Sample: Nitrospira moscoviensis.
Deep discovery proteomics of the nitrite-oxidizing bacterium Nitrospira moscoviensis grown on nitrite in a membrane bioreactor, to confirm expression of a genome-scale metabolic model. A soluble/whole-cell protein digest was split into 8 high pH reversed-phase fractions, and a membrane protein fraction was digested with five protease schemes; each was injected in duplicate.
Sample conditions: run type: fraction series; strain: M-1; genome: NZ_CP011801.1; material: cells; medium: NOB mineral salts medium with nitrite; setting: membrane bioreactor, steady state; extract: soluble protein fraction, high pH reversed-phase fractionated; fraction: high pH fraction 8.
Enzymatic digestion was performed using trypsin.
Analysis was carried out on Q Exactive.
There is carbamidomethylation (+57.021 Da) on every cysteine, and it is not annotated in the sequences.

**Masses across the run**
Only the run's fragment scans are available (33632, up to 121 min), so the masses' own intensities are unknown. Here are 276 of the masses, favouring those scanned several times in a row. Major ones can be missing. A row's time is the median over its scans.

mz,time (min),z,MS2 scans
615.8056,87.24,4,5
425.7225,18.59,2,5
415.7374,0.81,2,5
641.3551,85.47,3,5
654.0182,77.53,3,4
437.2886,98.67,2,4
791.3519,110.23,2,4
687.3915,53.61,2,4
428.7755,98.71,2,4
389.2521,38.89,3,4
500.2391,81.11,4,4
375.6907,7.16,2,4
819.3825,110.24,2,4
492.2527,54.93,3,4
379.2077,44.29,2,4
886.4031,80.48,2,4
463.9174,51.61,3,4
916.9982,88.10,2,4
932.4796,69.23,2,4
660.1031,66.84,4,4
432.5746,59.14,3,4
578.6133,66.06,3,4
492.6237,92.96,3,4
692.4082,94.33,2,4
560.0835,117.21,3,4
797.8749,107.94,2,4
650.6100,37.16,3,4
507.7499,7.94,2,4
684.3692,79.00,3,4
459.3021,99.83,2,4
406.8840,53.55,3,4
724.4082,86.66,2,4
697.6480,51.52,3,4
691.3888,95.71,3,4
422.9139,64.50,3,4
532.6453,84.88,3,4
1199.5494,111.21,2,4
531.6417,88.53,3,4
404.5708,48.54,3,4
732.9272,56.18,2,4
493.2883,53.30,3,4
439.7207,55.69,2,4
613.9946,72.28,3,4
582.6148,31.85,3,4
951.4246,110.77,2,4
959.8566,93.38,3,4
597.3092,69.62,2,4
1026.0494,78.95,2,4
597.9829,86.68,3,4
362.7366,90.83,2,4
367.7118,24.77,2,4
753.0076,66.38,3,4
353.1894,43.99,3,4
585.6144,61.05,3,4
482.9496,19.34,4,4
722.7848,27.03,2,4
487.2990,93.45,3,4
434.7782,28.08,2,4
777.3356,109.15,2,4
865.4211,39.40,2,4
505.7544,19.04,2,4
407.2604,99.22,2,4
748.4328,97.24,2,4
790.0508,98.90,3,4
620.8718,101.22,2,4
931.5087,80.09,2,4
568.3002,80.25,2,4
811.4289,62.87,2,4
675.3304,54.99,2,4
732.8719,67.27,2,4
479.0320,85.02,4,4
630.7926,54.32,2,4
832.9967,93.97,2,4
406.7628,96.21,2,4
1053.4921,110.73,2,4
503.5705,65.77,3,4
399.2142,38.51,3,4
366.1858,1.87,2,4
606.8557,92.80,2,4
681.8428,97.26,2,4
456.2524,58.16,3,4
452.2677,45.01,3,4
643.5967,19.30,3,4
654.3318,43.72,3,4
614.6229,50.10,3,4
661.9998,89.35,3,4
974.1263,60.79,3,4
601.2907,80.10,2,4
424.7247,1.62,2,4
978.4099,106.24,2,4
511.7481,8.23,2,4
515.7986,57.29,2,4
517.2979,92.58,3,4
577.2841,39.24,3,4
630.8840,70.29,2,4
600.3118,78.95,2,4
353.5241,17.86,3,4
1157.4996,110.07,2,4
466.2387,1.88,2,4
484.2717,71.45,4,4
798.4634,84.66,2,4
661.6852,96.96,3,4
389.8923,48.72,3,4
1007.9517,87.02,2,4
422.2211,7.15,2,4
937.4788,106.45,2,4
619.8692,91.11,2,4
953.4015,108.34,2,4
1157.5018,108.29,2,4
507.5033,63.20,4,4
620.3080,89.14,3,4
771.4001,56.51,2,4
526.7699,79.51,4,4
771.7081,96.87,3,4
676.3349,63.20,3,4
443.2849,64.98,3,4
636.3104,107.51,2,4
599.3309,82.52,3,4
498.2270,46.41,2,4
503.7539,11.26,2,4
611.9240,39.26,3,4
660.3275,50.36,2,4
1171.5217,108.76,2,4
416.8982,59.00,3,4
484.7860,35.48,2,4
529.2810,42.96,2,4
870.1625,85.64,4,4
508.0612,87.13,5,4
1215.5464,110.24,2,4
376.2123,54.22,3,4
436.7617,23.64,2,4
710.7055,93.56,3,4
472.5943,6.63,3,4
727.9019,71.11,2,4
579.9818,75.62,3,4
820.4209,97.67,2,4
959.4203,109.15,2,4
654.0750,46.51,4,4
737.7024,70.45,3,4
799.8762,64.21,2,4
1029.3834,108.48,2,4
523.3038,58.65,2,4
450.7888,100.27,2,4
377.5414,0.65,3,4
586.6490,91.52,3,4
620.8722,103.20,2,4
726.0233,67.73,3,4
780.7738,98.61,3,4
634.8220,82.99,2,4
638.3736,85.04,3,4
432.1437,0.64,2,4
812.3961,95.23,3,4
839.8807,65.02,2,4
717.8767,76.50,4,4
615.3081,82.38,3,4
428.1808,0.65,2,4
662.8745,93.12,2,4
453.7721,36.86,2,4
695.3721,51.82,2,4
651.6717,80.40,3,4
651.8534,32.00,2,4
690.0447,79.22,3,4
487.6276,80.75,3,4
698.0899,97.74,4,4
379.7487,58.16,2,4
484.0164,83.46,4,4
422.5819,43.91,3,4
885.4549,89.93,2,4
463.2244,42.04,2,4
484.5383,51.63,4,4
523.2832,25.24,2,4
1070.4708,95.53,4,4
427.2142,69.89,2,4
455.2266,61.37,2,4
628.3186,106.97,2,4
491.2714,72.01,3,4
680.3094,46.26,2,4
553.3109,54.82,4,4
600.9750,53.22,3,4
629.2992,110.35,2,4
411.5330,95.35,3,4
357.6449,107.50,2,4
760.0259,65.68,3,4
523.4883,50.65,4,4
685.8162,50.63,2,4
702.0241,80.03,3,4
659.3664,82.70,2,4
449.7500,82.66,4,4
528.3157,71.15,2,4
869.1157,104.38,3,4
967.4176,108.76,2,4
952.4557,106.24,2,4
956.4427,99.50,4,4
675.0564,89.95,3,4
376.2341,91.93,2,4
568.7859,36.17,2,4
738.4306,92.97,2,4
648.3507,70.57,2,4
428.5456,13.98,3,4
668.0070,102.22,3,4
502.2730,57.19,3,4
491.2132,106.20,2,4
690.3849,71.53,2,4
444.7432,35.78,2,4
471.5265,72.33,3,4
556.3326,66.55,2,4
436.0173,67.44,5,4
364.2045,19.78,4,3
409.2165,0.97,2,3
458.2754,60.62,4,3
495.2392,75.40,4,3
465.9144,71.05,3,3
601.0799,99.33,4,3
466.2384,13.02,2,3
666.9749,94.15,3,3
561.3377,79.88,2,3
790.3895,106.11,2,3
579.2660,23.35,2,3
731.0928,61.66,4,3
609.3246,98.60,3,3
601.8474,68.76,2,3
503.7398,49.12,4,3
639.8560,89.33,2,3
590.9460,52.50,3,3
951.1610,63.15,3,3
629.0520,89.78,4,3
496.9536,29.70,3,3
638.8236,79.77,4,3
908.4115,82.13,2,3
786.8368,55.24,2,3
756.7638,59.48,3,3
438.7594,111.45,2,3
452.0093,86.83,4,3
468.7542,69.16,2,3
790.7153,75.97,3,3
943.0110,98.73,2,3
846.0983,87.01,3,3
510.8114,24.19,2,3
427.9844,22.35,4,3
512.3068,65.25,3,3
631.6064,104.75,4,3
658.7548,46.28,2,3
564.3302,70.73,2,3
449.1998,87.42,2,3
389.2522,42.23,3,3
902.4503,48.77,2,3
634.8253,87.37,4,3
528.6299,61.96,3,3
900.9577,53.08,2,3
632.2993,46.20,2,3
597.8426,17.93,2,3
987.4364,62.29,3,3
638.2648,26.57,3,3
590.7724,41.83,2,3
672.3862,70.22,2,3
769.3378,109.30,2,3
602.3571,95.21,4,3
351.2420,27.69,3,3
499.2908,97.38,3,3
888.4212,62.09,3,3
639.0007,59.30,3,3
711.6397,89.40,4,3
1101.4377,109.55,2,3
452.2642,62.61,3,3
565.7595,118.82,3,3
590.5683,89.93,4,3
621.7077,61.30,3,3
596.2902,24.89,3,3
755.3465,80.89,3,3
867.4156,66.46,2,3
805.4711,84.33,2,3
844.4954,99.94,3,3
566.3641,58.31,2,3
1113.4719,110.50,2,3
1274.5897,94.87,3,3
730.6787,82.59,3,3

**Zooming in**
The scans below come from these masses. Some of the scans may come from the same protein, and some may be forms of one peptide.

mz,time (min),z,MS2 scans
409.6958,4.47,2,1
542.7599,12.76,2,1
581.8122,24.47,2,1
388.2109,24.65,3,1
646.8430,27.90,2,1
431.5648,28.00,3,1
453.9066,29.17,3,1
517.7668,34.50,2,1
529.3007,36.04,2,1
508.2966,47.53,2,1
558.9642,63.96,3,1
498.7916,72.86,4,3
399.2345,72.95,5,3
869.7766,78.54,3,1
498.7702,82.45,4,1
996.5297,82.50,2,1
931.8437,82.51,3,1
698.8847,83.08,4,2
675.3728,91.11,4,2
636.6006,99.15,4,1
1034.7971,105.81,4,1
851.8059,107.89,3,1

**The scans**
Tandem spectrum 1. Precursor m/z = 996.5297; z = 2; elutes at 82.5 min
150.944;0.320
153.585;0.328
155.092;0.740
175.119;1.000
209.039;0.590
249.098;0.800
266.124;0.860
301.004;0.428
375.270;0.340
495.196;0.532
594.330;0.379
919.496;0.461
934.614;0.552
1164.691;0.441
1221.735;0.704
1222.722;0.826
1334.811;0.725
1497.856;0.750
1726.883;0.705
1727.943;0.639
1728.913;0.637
ID: HQNDYLGTEHLVLAILR (prob. 90%)
Protein: Negative regulator of genetic competence ClpC/MecB (clpC, A0A0K2GD33)
Peaks accounted for: {"y1": 175.119, "b2-NH3": 249.098, "b2": 266.124, "b4": 495.196, "y16-NH3++": 919.496, "y8": 934.614, "y10": 1164.691, "y11": 1221.735, "y12": 1334.811, "y13": 1497.856}

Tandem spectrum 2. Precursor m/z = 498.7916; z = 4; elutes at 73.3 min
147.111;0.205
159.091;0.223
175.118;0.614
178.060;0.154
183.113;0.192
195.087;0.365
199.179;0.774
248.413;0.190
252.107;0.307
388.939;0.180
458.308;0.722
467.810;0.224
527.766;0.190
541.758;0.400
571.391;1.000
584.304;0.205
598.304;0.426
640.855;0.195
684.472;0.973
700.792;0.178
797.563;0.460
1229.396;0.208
ID: LLGHNHIGSEHLLLGLLR (prob. 90%)
Protein: Negative regulator of genetic competence ClpC/MecB (clpC, A0A0K2GD33)
Peaks accounted for: {"y1": 175.118, "internal GH": 195.087, "a2": 199.179, "internal HN": 252.107, "y4": 458.308, "y8++": 467.810, "y5": 571.391, "b11++": 598.304, "y6": 684.472, "y7": 797.563}

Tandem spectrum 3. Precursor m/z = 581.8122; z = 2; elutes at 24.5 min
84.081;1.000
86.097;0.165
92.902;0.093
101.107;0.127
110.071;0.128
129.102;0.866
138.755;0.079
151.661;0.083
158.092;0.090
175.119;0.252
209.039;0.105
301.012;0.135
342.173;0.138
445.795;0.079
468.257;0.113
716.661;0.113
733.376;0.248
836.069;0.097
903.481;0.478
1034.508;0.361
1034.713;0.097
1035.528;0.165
ID: KMGLSTEQIR (prob. 90%)
Protein: Negative regulator of genetic competence ClpC/MecB (clpC, A0A0K2GD33)
Peaks accounted for: {"Imm-K-NH3": 84.081, "Imm-L/I": 86.097, "a1": 101.107, "y1-NH3": 158.092, "y1": 175.119, "y6": 733.376, "y8": 903.481}

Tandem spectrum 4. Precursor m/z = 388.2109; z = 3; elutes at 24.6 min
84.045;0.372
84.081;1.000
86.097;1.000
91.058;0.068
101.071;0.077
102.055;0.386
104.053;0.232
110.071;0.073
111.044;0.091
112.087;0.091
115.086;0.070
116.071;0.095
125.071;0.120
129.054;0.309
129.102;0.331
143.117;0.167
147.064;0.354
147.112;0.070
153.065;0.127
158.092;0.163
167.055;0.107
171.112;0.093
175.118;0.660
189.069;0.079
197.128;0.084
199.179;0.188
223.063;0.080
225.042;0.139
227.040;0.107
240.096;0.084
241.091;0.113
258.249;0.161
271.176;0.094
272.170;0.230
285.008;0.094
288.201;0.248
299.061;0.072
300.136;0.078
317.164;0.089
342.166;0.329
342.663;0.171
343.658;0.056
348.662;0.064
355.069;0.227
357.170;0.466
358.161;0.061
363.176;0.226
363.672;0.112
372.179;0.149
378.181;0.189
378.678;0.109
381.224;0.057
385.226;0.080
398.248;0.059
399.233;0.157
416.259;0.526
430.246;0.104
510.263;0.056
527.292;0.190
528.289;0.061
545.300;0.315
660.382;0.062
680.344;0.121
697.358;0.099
ID: KMGLSTEQIR (prob. 99%)
Protein: Negative regulator of genetic competence ClpC/MecB (clpC, A0A0K2GD33)
Peaks accounted for: {"Imm-E-H2O": 84.045, "Imm-K-NH3": 84.081, "Imm-L/I": 86.097, "Imm-Q": 101.071, "Imm-E": 102.055, "Imm-M": 104.053, "Imm-R-NH3": 112.087, "y1-NH3": 158.092, "y1": 175.118, "y2-NH3": 271.176, "y2": 288.201, "b3-NH3": 300.136, "b3": 317.164, "y3-H2O": 398.248, "y3-NH3": 399.233, "y3": 416.259, "b4": 430.246, "y4-H2O": 527.292, "y4": 545.300}

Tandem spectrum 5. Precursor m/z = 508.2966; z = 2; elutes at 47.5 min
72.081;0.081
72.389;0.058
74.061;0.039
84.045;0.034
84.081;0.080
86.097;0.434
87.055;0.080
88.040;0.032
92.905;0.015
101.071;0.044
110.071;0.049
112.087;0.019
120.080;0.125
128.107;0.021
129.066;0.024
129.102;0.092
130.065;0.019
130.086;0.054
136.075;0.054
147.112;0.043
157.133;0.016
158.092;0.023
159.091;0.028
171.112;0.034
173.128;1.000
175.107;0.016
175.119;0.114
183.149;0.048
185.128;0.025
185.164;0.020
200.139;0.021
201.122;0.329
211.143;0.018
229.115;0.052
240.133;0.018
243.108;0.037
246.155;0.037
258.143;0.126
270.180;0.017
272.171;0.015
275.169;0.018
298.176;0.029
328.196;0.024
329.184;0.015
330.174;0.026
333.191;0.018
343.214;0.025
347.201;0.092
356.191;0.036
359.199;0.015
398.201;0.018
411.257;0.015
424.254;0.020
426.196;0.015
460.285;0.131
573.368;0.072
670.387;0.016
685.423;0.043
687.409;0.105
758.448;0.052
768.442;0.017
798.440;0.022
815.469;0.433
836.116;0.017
ID: SLGANLLTAR (prob. 99%)
Protein: Negative regulator of genetic competence ClpC/MecB (clpC, A0A0K2GD33)
Peaks accounted for: {"Imm-T": 74.061, "Imm-L/I": 86.097, "Imm-N": 87.055, "internal GA-CO": 101.071, "Imm-R-NH3": 112.087, "internal GA": 129.066, "y1-NH3": 158.092, "internal LG": 171.112, "a2": 173.128, "y1": 175.119, "b2": 201.122, "b3-H2O": 240.133, "internal GAN": 243.108, "y2": 246.155, "b3": 258.143, "b4": 329.184, "y3-NH3": 330.174, "y3": 347.201, "internal LGAN": 356.191, "b5-NH3": 426.196, "y4": 460.285, "y5": 573.368, "y6-NH3": 670.387, "y6": 687.409, "y7": 758.448, "y8-NH3": 798.440, "y8": 815.469}

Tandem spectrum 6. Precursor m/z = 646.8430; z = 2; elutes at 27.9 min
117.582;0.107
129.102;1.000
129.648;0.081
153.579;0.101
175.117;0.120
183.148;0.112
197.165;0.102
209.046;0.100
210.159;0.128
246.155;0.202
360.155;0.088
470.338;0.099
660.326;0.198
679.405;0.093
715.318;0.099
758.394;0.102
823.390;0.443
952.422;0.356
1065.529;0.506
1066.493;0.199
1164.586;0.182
ID: KVIEYGVEEAR (prob. 99%)
Protein: Negative regulator of genetic competence ClpC/MecB (clpC, A0A0K2GD33)
Peaks accounted for: {"y1": 175.117, "b2-H2O": 210.159, "y2": 246.155, "y6": 660.326, "y7": 823.390, "y8": 952.422, "y9": 1065.529, "y10": 1164.586}

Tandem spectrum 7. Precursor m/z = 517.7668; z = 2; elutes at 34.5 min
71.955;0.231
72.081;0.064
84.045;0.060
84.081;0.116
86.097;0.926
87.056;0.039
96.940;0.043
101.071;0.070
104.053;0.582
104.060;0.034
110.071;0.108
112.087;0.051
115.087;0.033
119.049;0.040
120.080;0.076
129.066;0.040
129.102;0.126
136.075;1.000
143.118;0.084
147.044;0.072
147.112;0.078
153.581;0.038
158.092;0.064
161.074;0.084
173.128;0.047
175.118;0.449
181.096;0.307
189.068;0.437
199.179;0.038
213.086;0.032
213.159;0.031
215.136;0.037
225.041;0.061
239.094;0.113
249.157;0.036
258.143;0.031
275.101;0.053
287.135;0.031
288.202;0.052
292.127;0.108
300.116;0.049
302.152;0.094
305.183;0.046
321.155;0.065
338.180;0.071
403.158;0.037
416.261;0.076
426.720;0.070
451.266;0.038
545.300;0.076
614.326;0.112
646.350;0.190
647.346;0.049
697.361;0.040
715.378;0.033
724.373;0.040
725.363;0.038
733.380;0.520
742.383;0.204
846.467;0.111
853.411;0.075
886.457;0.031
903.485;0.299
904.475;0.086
Against scan 3, the neutral mass is about 128.09 Da lighter. The peaks in common include scan 3's y1, y6 and y8.
ID: MGLSTEQIR (prob. 99%)
Protein: Negative regulator of genetic competence ClpC/MecB (clpC, A0A0K2GD33)
Peaks accounted for: {"Imm-E-H2O": 84.045, "Imm-L/I": 86.097, "Imm-Q": 101.071, "Imm-M": 104.053, "Imm-R-NH3": 112.087, "y1-NH3": 158.092, "a2": 161.074, "y1": 175.118, "b2": 189.068, "internal GLS": 258.143, "y2": 288.202, "b3": 302.152, "y3": 416.261, "y4": 545.300, "y5": 646.350, "y6": 733.380, "y7": 846.467, "y8-NH3": 886.457, "y8": 903.485}

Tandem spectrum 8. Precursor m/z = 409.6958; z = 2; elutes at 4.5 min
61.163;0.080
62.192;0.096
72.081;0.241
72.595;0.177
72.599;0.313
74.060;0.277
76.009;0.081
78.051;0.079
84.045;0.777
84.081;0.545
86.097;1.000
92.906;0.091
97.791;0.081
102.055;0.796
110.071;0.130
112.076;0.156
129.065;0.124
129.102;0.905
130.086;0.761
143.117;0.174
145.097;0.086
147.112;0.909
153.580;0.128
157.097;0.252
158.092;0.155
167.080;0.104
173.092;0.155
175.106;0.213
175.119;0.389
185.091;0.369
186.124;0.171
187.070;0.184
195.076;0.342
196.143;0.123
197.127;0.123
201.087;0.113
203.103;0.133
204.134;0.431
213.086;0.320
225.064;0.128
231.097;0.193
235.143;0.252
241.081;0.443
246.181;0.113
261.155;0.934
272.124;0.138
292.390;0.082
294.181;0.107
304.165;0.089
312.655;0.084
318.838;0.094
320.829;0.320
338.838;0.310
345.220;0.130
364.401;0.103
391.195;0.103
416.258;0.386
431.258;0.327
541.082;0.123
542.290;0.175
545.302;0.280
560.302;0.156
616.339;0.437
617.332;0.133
ID: EEEGIGGK (prob. 99%)
Protein: Negative regulator of genetic competence ClpC/MecB (clpC, A0A0K2GD33)
Peaks accounted for: {"Imm-E-H2O": 84.045, "Imm-K-NH3": 84.081, "Imm-L/I": 86.097, "a1": 102.055, "y1-H2O": 129.102, "y1-NH3": 130.086, "y1": 147.112, "y2-H2O": 186.124, "y2": 204.134, "a2": 231.097, "b2-H2O": 241.081, "y3": 261.155, "y5": 431.258, "y6-H2O": 542.290, "y6": 560.302}
Probably co-isolated: TTAEAVAR (2+), giving y1 175.119, b2 203.103, y3 345.220, y4 416.258, y5 545.302, y6 616.339

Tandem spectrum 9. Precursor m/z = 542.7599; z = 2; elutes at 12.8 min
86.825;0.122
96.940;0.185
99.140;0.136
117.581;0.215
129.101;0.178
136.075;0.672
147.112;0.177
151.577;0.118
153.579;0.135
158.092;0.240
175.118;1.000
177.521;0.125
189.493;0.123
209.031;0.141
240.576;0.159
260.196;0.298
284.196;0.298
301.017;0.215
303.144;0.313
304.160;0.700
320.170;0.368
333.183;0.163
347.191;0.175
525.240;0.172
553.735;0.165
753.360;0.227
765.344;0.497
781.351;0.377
ID: YRGQFEER (prob. 90%)
Protein: Negative regulator of genetic competence ClpC/MecB (clpC, A0A0K2GD33)
Peaks accounted for: {"Imm-Y": 136.075, "y1-NH3": 158.092, "y1": 175.118, "b2-NH3": 303.144, "y2": 304.160, "b2": 320.170, "a6": 753.360, "y6": 765.344, "b6": 781.351}

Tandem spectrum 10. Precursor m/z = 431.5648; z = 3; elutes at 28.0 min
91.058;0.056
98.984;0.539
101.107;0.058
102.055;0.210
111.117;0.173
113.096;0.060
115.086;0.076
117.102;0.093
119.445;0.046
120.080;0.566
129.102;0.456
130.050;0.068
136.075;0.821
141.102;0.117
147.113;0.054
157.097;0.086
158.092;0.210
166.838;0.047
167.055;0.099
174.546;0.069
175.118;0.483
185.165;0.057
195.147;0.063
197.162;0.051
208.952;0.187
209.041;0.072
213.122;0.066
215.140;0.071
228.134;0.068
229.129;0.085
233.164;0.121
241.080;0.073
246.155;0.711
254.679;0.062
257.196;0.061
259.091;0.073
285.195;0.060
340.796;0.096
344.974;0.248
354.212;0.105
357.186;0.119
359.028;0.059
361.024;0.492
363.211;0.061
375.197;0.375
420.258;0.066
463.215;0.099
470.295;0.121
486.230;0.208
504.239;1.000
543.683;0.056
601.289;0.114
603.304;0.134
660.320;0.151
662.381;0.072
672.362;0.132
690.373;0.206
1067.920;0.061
Same neutral mass as scan 6, in a different charge state and at about the same time. The peaks in common include scan 6's y1, y2 and y6.
ID: KVIEYGVEEAR (prob. 99%)
Protein: Negative regulator of genetic competence ClpC/MecB (clpC, A0A0K2GD33)
Peaks accounted for: {"a1": 101.107, "Imm-E": 102.055, "internal GV-CO": 129.102, "Imm-Y": 136.075, "internal GV": 157.097, "y1-NH3": 158.092, "y1": 175.118, "y2-NH3": 229.129, "internal EE-H2O": 241.080, "y2": 246.155, "internal EE": 259.091, "y3-H2O": 357.186, "y3": 375.197, "internal IEYG": 463.215, "b4": 470.295, "y4-H2O": 486.230, "y4": 504.239, "y5": 603.304, "y6": 660.320, "a6": 662.381, "b6-H2O": 672.362, "b6": 690.373}

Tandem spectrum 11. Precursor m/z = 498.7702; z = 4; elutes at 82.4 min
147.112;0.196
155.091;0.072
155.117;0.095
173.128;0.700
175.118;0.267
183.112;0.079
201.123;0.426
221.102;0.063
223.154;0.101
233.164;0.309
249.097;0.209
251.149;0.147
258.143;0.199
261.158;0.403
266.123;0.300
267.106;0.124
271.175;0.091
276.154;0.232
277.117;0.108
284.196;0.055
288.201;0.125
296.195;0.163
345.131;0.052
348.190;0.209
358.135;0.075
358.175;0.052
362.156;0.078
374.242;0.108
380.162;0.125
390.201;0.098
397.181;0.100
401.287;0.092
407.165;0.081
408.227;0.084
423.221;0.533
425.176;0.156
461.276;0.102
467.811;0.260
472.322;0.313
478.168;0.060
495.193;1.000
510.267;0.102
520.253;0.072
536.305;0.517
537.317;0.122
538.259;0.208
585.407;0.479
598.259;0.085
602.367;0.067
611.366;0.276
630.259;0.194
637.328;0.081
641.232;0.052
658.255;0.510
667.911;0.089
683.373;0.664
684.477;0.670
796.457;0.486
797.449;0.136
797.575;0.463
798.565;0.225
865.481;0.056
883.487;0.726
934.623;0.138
Same neutral mass as scan 1, in a different charge state and at about the same time. The peaks in common include scan 1's b2, b4, y1 and y8.
ID: HQNDYLGTEHLVLAILR (prob. 99%)
Protein: Negative regulator of genetic competence ClpC/MecB (clpC, A0A0K2GD33)
Peaks accounted for: {"y1": 175.118, "b2-NH3": 249.097, "b2": 266.123, "y2-NH3": 271.175, "internal VLA": 284.196, "y2": 288.201, "internal QND": 358.135, "b3-H2O": 362.156, "b3": 380.162, "y3": 401.287, "internal GTEH": 425.176, "y8++": 467.811, "y4": 472.322, "b4-NH3": 478.168, "b4": 495.193, "y5": 585.407, "b10++": 598.259, "y11-H2O++": 602.367, "y11++": 611.366, "a5": 630.259, "b5-NH3": 641.232, "b5": 658.255, "y12++": 667.911, "y6": 684.477, "y8": 934.623}

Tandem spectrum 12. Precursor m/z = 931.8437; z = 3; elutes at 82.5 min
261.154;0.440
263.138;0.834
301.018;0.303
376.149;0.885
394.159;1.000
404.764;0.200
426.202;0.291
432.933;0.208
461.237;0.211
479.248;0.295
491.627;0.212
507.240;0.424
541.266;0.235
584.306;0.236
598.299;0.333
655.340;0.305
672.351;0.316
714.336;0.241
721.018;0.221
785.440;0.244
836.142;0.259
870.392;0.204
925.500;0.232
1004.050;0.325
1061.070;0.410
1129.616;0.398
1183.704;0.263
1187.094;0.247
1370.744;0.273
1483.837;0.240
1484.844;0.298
ID: LLGHNHIGSEHLLLGLLREEEGIGGK picked at isotope +2 (prob. 60%); something else (prob. 40%)
Protein: Negative regulator of genetic competence ClpC/MecB (clpC, A0A0K2GD33), if the peptide is right
Peaks accounted for: {"y3": 261.154, "b11++": 598.299, "b6-NH3": 655.340, "b6": 672.351, "b7": 785.440, "prec-NH3+++": 925.500, "y19++": 1004.050, "y13": 1370.744, "y14": 1483.837, "y14 iso1": 1484.844}

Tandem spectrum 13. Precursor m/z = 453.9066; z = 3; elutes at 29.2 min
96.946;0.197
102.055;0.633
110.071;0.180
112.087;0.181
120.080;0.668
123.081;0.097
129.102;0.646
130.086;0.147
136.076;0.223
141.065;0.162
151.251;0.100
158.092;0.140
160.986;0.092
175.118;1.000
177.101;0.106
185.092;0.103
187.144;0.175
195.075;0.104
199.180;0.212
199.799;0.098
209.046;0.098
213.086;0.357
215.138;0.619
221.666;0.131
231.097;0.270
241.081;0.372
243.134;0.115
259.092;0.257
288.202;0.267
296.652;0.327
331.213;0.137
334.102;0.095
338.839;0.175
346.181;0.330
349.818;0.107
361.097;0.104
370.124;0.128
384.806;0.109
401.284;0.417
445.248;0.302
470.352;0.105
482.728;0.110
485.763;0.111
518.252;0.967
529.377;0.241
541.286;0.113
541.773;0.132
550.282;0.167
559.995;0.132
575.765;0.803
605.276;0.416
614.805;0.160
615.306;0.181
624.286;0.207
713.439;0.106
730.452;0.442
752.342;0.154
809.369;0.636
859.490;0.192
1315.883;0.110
ID: LEEEESNKLLR (prob. 99%)
Protein: Negative regulator of genetic competence ClpC/MecB (clpC, A0A0K2GD33)
Peaks accounted for: {"Imm-E": 102.055, "Imm-R-NH3": 112.087, "y1-NH3": 158.092, "y1": 175.118, "a2": 215.138, "b2": 243.134, "y2": 288.202, "y3": 401.284, "y8-H2O++": 485.763, "y4": 529.377, "y9-H2O++": 550.282, "y10-H2O++": 614.805, "y10-NH3++": 615.306, "y6": 730.452, "y7": 859.490}
Probably co-isolated: VGFCVGNR (2+), giving y3 346.181, y4 445.248, y5 605.276, y6 752.342, y7 809.369

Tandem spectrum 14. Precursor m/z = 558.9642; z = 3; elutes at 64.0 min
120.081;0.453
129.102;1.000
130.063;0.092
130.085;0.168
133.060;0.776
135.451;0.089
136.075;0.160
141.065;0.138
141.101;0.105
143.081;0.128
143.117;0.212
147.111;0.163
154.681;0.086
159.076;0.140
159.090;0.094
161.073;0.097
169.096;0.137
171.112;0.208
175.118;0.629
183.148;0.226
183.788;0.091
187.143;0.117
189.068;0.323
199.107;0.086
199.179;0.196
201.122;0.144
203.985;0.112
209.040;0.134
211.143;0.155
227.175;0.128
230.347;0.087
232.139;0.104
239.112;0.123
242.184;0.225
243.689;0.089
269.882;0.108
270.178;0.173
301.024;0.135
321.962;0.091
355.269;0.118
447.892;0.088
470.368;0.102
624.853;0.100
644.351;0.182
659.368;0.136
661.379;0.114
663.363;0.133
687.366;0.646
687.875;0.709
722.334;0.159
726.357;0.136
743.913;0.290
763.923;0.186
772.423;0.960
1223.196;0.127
ID: MGLSTEQIRLEIER (prob. 90%)
Protein: Negative regulator of genetic competence ClpC/MecB (clpC, A0A0K2GD33)
Peaks accounted for: {"a2": 161.073, "y1": 175.118, "b2": 189.068, "y5": 659.368, "y11++": 687.366, "y12++": 743.913, "y13++": 772.423}

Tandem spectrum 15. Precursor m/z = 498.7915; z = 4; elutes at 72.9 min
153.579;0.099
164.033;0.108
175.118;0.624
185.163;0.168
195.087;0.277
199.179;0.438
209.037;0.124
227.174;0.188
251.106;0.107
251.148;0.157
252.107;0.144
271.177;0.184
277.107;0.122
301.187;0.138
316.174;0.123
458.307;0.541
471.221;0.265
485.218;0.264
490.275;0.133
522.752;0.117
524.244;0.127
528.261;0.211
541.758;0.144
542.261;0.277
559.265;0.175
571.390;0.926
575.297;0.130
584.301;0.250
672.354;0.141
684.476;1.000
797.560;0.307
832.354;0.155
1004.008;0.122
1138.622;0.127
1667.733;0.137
The same precursor as scan 2 and at about the same time. Recurring here: scan 2's y1, y4, y5, y6 and y7.
ID: LLGHNHIGSEHLLLGLLR (prob. 90%)
Protein: Negative regulator of genetic competence ClpC/MecB (clpC, A0A0K2GD33)
Peaks accounted for: {"y1": 175.118, "internal GH": 195.087, "a2": 199.179, "b2": 227.174, "internal HI": 251.148, "internal HN": 252.107, "y2-NH3": 271.177, "y4": 458.307, "y5": 571.390, "b6": 672.354, "y6": 684.476, "y7": 797.560}

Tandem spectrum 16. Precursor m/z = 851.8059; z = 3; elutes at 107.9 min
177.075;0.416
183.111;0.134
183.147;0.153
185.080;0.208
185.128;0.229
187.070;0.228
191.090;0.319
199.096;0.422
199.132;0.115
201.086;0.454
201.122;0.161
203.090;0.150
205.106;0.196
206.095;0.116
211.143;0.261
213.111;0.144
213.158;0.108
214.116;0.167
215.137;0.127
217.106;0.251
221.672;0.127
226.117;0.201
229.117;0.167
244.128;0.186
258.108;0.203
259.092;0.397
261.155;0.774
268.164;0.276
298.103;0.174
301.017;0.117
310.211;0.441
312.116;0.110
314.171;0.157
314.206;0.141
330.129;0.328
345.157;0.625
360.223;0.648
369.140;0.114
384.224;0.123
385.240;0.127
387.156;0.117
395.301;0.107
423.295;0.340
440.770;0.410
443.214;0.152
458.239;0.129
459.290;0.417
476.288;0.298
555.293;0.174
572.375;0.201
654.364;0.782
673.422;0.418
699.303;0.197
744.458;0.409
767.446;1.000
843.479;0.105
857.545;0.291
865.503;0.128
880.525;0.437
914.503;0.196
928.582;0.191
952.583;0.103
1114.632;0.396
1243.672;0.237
ID: not identified

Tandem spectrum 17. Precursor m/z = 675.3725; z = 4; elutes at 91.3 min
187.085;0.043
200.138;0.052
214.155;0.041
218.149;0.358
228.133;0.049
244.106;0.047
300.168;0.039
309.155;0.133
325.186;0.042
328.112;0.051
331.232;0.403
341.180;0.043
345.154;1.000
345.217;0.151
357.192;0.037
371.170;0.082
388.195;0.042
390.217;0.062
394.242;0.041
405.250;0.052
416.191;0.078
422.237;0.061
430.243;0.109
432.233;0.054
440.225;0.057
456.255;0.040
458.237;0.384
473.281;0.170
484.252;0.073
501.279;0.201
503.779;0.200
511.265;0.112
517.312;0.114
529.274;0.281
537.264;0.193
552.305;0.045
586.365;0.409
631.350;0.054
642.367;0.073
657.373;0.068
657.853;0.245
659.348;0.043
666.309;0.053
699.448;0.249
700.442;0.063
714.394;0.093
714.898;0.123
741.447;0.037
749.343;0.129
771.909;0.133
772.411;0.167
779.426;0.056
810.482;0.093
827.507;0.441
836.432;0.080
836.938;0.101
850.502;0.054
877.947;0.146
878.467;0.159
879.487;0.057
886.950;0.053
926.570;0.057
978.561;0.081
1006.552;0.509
ID: RFQPIHVQPPNIDETVQIIQGLR (prob. 99%)
Protein: Negative regulator of genetic competence ClpC/MecB (clpC, A0A0K2GD33)
Peaks accounted for: {"internal PPN": 309.155, "internal VQP": 325.186, "b6++": 390.217, "internal VQPP": 422.237, "b3": 432.233, "y4-NH3": 456.255, "y4": 473.281, "b8++": 503.779, "internal PPNID": 537.264, "b9++": 552.305, "y5": 586.365, "b5": 642.367, "b11++": 657.853, "internal PPNIDE": 666.309, "y6": 699.448, "b12++": 714.394, "b12++ iso1": 714.898, "b13++": 771.909, "b13++ iso1": 772.411, "b6": 779.426, "y7-NH3": 810.482, "y7": 827.507, "b14++": 836.432, "b14++ iso1": 836.938, "b15-H2O++": 877.947, "b15++": 886.950, "y8": 926.570, "a8": 978.561, "b8": 1006.552}

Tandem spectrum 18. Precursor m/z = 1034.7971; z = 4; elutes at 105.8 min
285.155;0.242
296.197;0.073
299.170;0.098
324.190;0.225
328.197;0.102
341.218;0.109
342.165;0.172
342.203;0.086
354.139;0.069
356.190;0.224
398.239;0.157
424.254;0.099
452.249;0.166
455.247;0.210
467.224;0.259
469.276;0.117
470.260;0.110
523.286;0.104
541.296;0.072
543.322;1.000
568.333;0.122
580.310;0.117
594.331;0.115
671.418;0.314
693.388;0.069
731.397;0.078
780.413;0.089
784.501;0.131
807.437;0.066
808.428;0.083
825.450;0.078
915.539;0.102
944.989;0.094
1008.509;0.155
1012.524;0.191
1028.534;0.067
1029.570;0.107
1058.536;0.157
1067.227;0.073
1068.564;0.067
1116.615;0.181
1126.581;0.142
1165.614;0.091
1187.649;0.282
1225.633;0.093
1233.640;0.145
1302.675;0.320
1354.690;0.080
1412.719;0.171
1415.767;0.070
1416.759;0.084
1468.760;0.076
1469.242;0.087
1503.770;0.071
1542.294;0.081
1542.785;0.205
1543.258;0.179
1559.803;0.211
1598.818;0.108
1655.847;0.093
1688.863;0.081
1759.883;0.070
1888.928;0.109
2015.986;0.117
ID: EIVQAGNIIIFIDELHTLVGAGAAEGSIDASNMLKPALSR picked at isotope +2 (prob. 98%)
Protein: Negative regulator of genetic competence ClpC/MecB (clpC, A0A0K2GD33)
Peaks accounted for: {"internal GNI": 285.155, "internal VQA": 299.170, "b3-H2O": 324.190, "internal IVQ": 341.218, "b3": 342.203, "internal VQAG": 356.190, "internal GNII": 398.239, "b4-H2O": 452.249, "b4": 470.260, "b5-H2O": 523.286, "b5": 541.296, "y5": 543.322, "b6-H2O": 580.310, "y11++": 594.331, "y6": 671.418, "y15++": 780.413, "y7": 784.501, "b8-H2O": 807.437, "b8-NH3": 808.428, "b8": 825.450, "y8": 915.539, "y21++": 1008.509, "y30+++": 1028.534, "y9": 1029.570, "y10": 1116.615, "y11": 1187.649, "y25++": 1233.640, "y12": 1302.675, "y27++": 1354.690, "y13": 1415.767, "b28++": 1416.759, "y29++": 1468.760, "y30++": 1542.294, "y15-NH3": 1542.785, "y15": 1559.803, "y31++": 1598.818, "y16": 1688.863, "y17": 1759.883, "y21": 2015.986}

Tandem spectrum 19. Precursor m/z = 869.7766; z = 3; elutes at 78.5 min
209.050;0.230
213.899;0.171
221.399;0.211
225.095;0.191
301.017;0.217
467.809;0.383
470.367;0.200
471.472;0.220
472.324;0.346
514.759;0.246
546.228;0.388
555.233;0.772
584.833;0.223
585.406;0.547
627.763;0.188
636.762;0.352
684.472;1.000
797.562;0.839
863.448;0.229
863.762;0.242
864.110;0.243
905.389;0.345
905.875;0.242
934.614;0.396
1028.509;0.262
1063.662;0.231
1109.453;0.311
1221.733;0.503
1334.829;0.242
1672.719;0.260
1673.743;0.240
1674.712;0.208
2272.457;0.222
ID: EEAERHQNDYLGTEHLVLAILR picked at isotope +1 (prob. 90%)
Protein: Negative regulator of genetic competence ClpC/MecB (clpC, A0A0K2GD33)
Peaks accounted for: {"y8++": 467.809, "y4": 472.324, "b9-H2O++": 546.228, "b9++": 555.233, "y5": 585.406, "b10-H2O++": 627.763, "b10++": 636.762, "y6": 684.472, "y7": 797.562, "prec-H2O+++": 863.448, "prec-NH3+++": 863.762, "b15++": 905.389, "y8": 934.614, "y9": 1063.662, "b9": 1109.453, "y11": 1221.733, "y12": 1334.829, "b14": 1672.719}

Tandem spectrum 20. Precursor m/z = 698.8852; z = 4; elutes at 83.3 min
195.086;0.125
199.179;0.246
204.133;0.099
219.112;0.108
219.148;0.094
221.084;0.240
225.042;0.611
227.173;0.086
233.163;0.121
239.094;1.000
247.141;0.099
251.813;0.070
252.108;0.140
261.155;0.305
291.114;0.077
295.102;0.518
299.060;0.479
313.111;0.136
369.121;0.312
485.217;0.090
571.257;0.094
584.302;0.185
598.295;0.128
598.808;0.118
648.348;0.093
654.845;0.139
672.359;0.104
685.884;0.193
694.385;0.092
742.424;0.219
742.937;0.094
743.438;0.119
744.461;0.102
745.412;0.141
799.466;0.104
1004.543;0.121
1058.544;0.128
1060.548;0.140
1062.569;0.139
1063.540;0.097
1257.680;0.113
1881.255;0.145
ID: LLGHNHIGSEHLLLGLLREEEGIGGK picked at isotope +1 (prob. 90%)
Protein: Negative regulator of genetic competence ClpC/MecB (clpC, A0A0K2GD33)
Peaks accounted for: {"a2": 199.179, "y2": 204.133, "b2": 227.173, "y3": 261.155, "b11++": 598.295, "b12++": 654.845, "b6": 672.359, "y13++": 685.884, "prec-NH3++++": 694.385, "y14++": 742.424, "b10": 1058.544, "y12": 1257.680}

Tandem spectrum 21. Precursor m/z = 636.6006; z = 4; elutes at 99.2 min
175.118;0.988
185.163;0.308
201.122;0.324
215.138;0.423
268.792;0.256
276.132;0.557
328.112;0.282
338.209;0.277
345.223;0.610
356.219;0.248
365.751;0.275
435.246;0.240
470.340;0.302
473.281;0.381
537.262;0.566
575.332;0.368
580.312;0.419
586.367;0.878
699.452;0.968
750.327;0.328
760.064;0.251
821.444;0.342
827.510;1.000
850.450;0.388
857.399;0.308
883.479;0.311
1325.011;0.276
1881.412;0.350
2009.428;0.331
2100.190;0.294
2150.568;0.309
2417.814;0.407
ID: FQPIHVQPPNIDETVQIIQGLR picked at isotope +1 (prob. 90%)
Protein: Negative regulator of genetic competence ClpC/MecB (clpC, A0A0K2GD33)
Peaks accounted for: {"y1": 175.118, "internal TV": 201.122, "b2": 276.132, "y3": 345.223, "y4": 473.281, "internal PPNID": 537.262, "internal PIHVQ": 575.332, "y5": 586.367, "y6": 699.452, "y7": 827.510, "b7": 850.450}

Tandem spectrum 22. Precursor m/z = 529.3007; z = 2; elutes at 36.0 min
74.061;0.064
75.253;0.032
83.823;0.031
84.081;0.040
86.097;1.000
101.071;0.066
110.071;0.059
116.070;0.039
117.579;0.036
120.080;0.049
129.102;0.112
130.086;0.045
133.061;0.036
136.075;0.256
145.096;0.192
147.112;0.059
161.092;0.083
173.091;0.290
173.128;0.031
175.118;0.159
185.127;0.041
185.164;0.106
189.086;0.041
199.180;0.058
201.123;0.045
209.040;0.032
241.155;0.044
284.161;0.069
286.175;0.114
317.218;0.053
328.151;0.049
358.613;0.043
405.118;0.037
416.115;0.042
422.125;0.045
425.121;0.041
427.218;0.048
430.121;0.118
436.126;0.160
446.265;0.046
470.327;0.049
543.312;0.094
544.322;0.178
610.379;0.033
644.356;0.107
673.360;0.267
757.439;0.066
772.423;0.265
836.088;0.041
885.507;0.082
ID: TAIVEGLAQR (prob. 99%)
Protein: Negative regulator of genetic competence ClpC/MecB (clpC, A0A0K2GD33)
Peaks accounted for: {"a1": 74.061, "Imm-L/I": 86.097, "Imm-Q": 101.071, "a2": 145.096, "b2": 173.091, "y1": 175.118, "internal AI": 185.127, "b3": 286.175, "y5": 544.322, "y6": 673.360, "y7": 772.423, "y8": 885.507}
Probably co-isolated: TSLITPEVAK (2+), giving y1 147.112, b2 189.086, y3 317.218, y5 543.312, y6 644.356, y7 757.439

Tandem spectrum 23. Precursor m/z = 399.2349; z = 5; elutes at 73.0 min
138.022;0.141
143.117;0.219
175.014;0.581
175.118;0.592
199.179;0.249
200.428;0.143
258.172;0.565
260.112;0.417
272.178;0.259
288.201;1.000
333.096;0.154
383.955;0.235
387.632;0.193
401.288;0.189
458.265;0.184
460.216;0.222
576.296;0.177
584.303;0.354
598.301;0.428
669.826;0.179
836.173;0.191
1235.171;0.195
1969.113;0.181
ID: LLGHNHIGSEHLLLGLLR (prob. 60%); something else (prob. 40%)
Protein: Negative regulator of genetic competence ClpC/MecB (clpC, A0A0K2GD33), if the peptide is right
Peaks accounted for: {"y1": 175.118, "a2": 199.179, "y2": 288.201, "y3": 401.288, "b11++": 598.301}

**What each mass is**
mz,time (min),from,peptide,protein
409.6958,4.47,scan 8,EEEGIGGK,clpC
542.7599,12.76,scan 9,YRGQFEER,clpC
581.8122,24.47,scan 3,KMGLSTEQIR,clpC
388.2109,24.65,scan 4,KMGLSTEQIR,clpC
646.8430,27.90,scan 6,KVIEYGVEEAR,clpC
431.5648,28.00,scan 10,KVIEYGVEEAR,clpC
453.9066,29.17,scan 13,LEEEESNKLLR,clpC
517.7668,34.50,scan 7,MGLSTEQIR,clpC
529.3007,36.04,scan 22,TAIVEGLAQR,clpC
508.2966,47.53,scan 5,SLGANLLTAR,clpC
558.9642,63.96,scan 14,MGLSTEQIRLEIER,clpC
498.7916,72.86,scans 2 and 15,LLGHNHIGSEHLLLGLLR,clpC
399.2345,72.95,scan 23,LLGHNHIGSEHLLLGLLR (uncertain),"clpC, if the peptide is right"
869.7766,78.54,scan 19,EEAERHQNDYLGTEHLVLAILR picked at isotope +1,clpC
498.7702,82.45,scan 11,HQNDYLGTEHLVLAILR,clpC
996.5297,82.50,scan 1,HQNDYLGTEHLVLAILR,clpC
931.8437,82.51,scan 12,LLGHNHIGSEHLLLGLLREEEGIGGK picked at isotope +2 (uncertain),"clpC, if the peptide is right"
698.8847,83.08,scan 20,LLGHNHIGSEHLLLGLLREEEGIGGK picked at isotope +1,clpC
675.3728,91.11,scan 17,RFQPIHVQPPNIDETVQIIQGLR,clpC
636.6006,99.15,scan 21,FQPIHVQPPNIDETVQIIQGLR picked at isotope +1,clpC
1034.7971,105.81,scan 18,EIVQAGNIIIFIDELHTLVGAGAAEGSIDASNMLKPALSR picked at isotope +2,clpC
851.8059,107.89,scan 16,no label,-

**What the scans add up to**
- Scans 1, 2, 3, 4, 5, 6, 7, 8, 9, 10, 11, 13, 14, 15, 17, 18, 19, 20, 21 and 22: 16 peptides of Negative regulator of genetic competence ClpC/MecB (clpC, A0A0K2GD33). These scans cover residues 18-39, 51-65, 87-123, 127-136, 212-221, 250-257, 264-303, 330-352 and 488-498 of its 808 residues. Scans 12 and 23 may belong here too.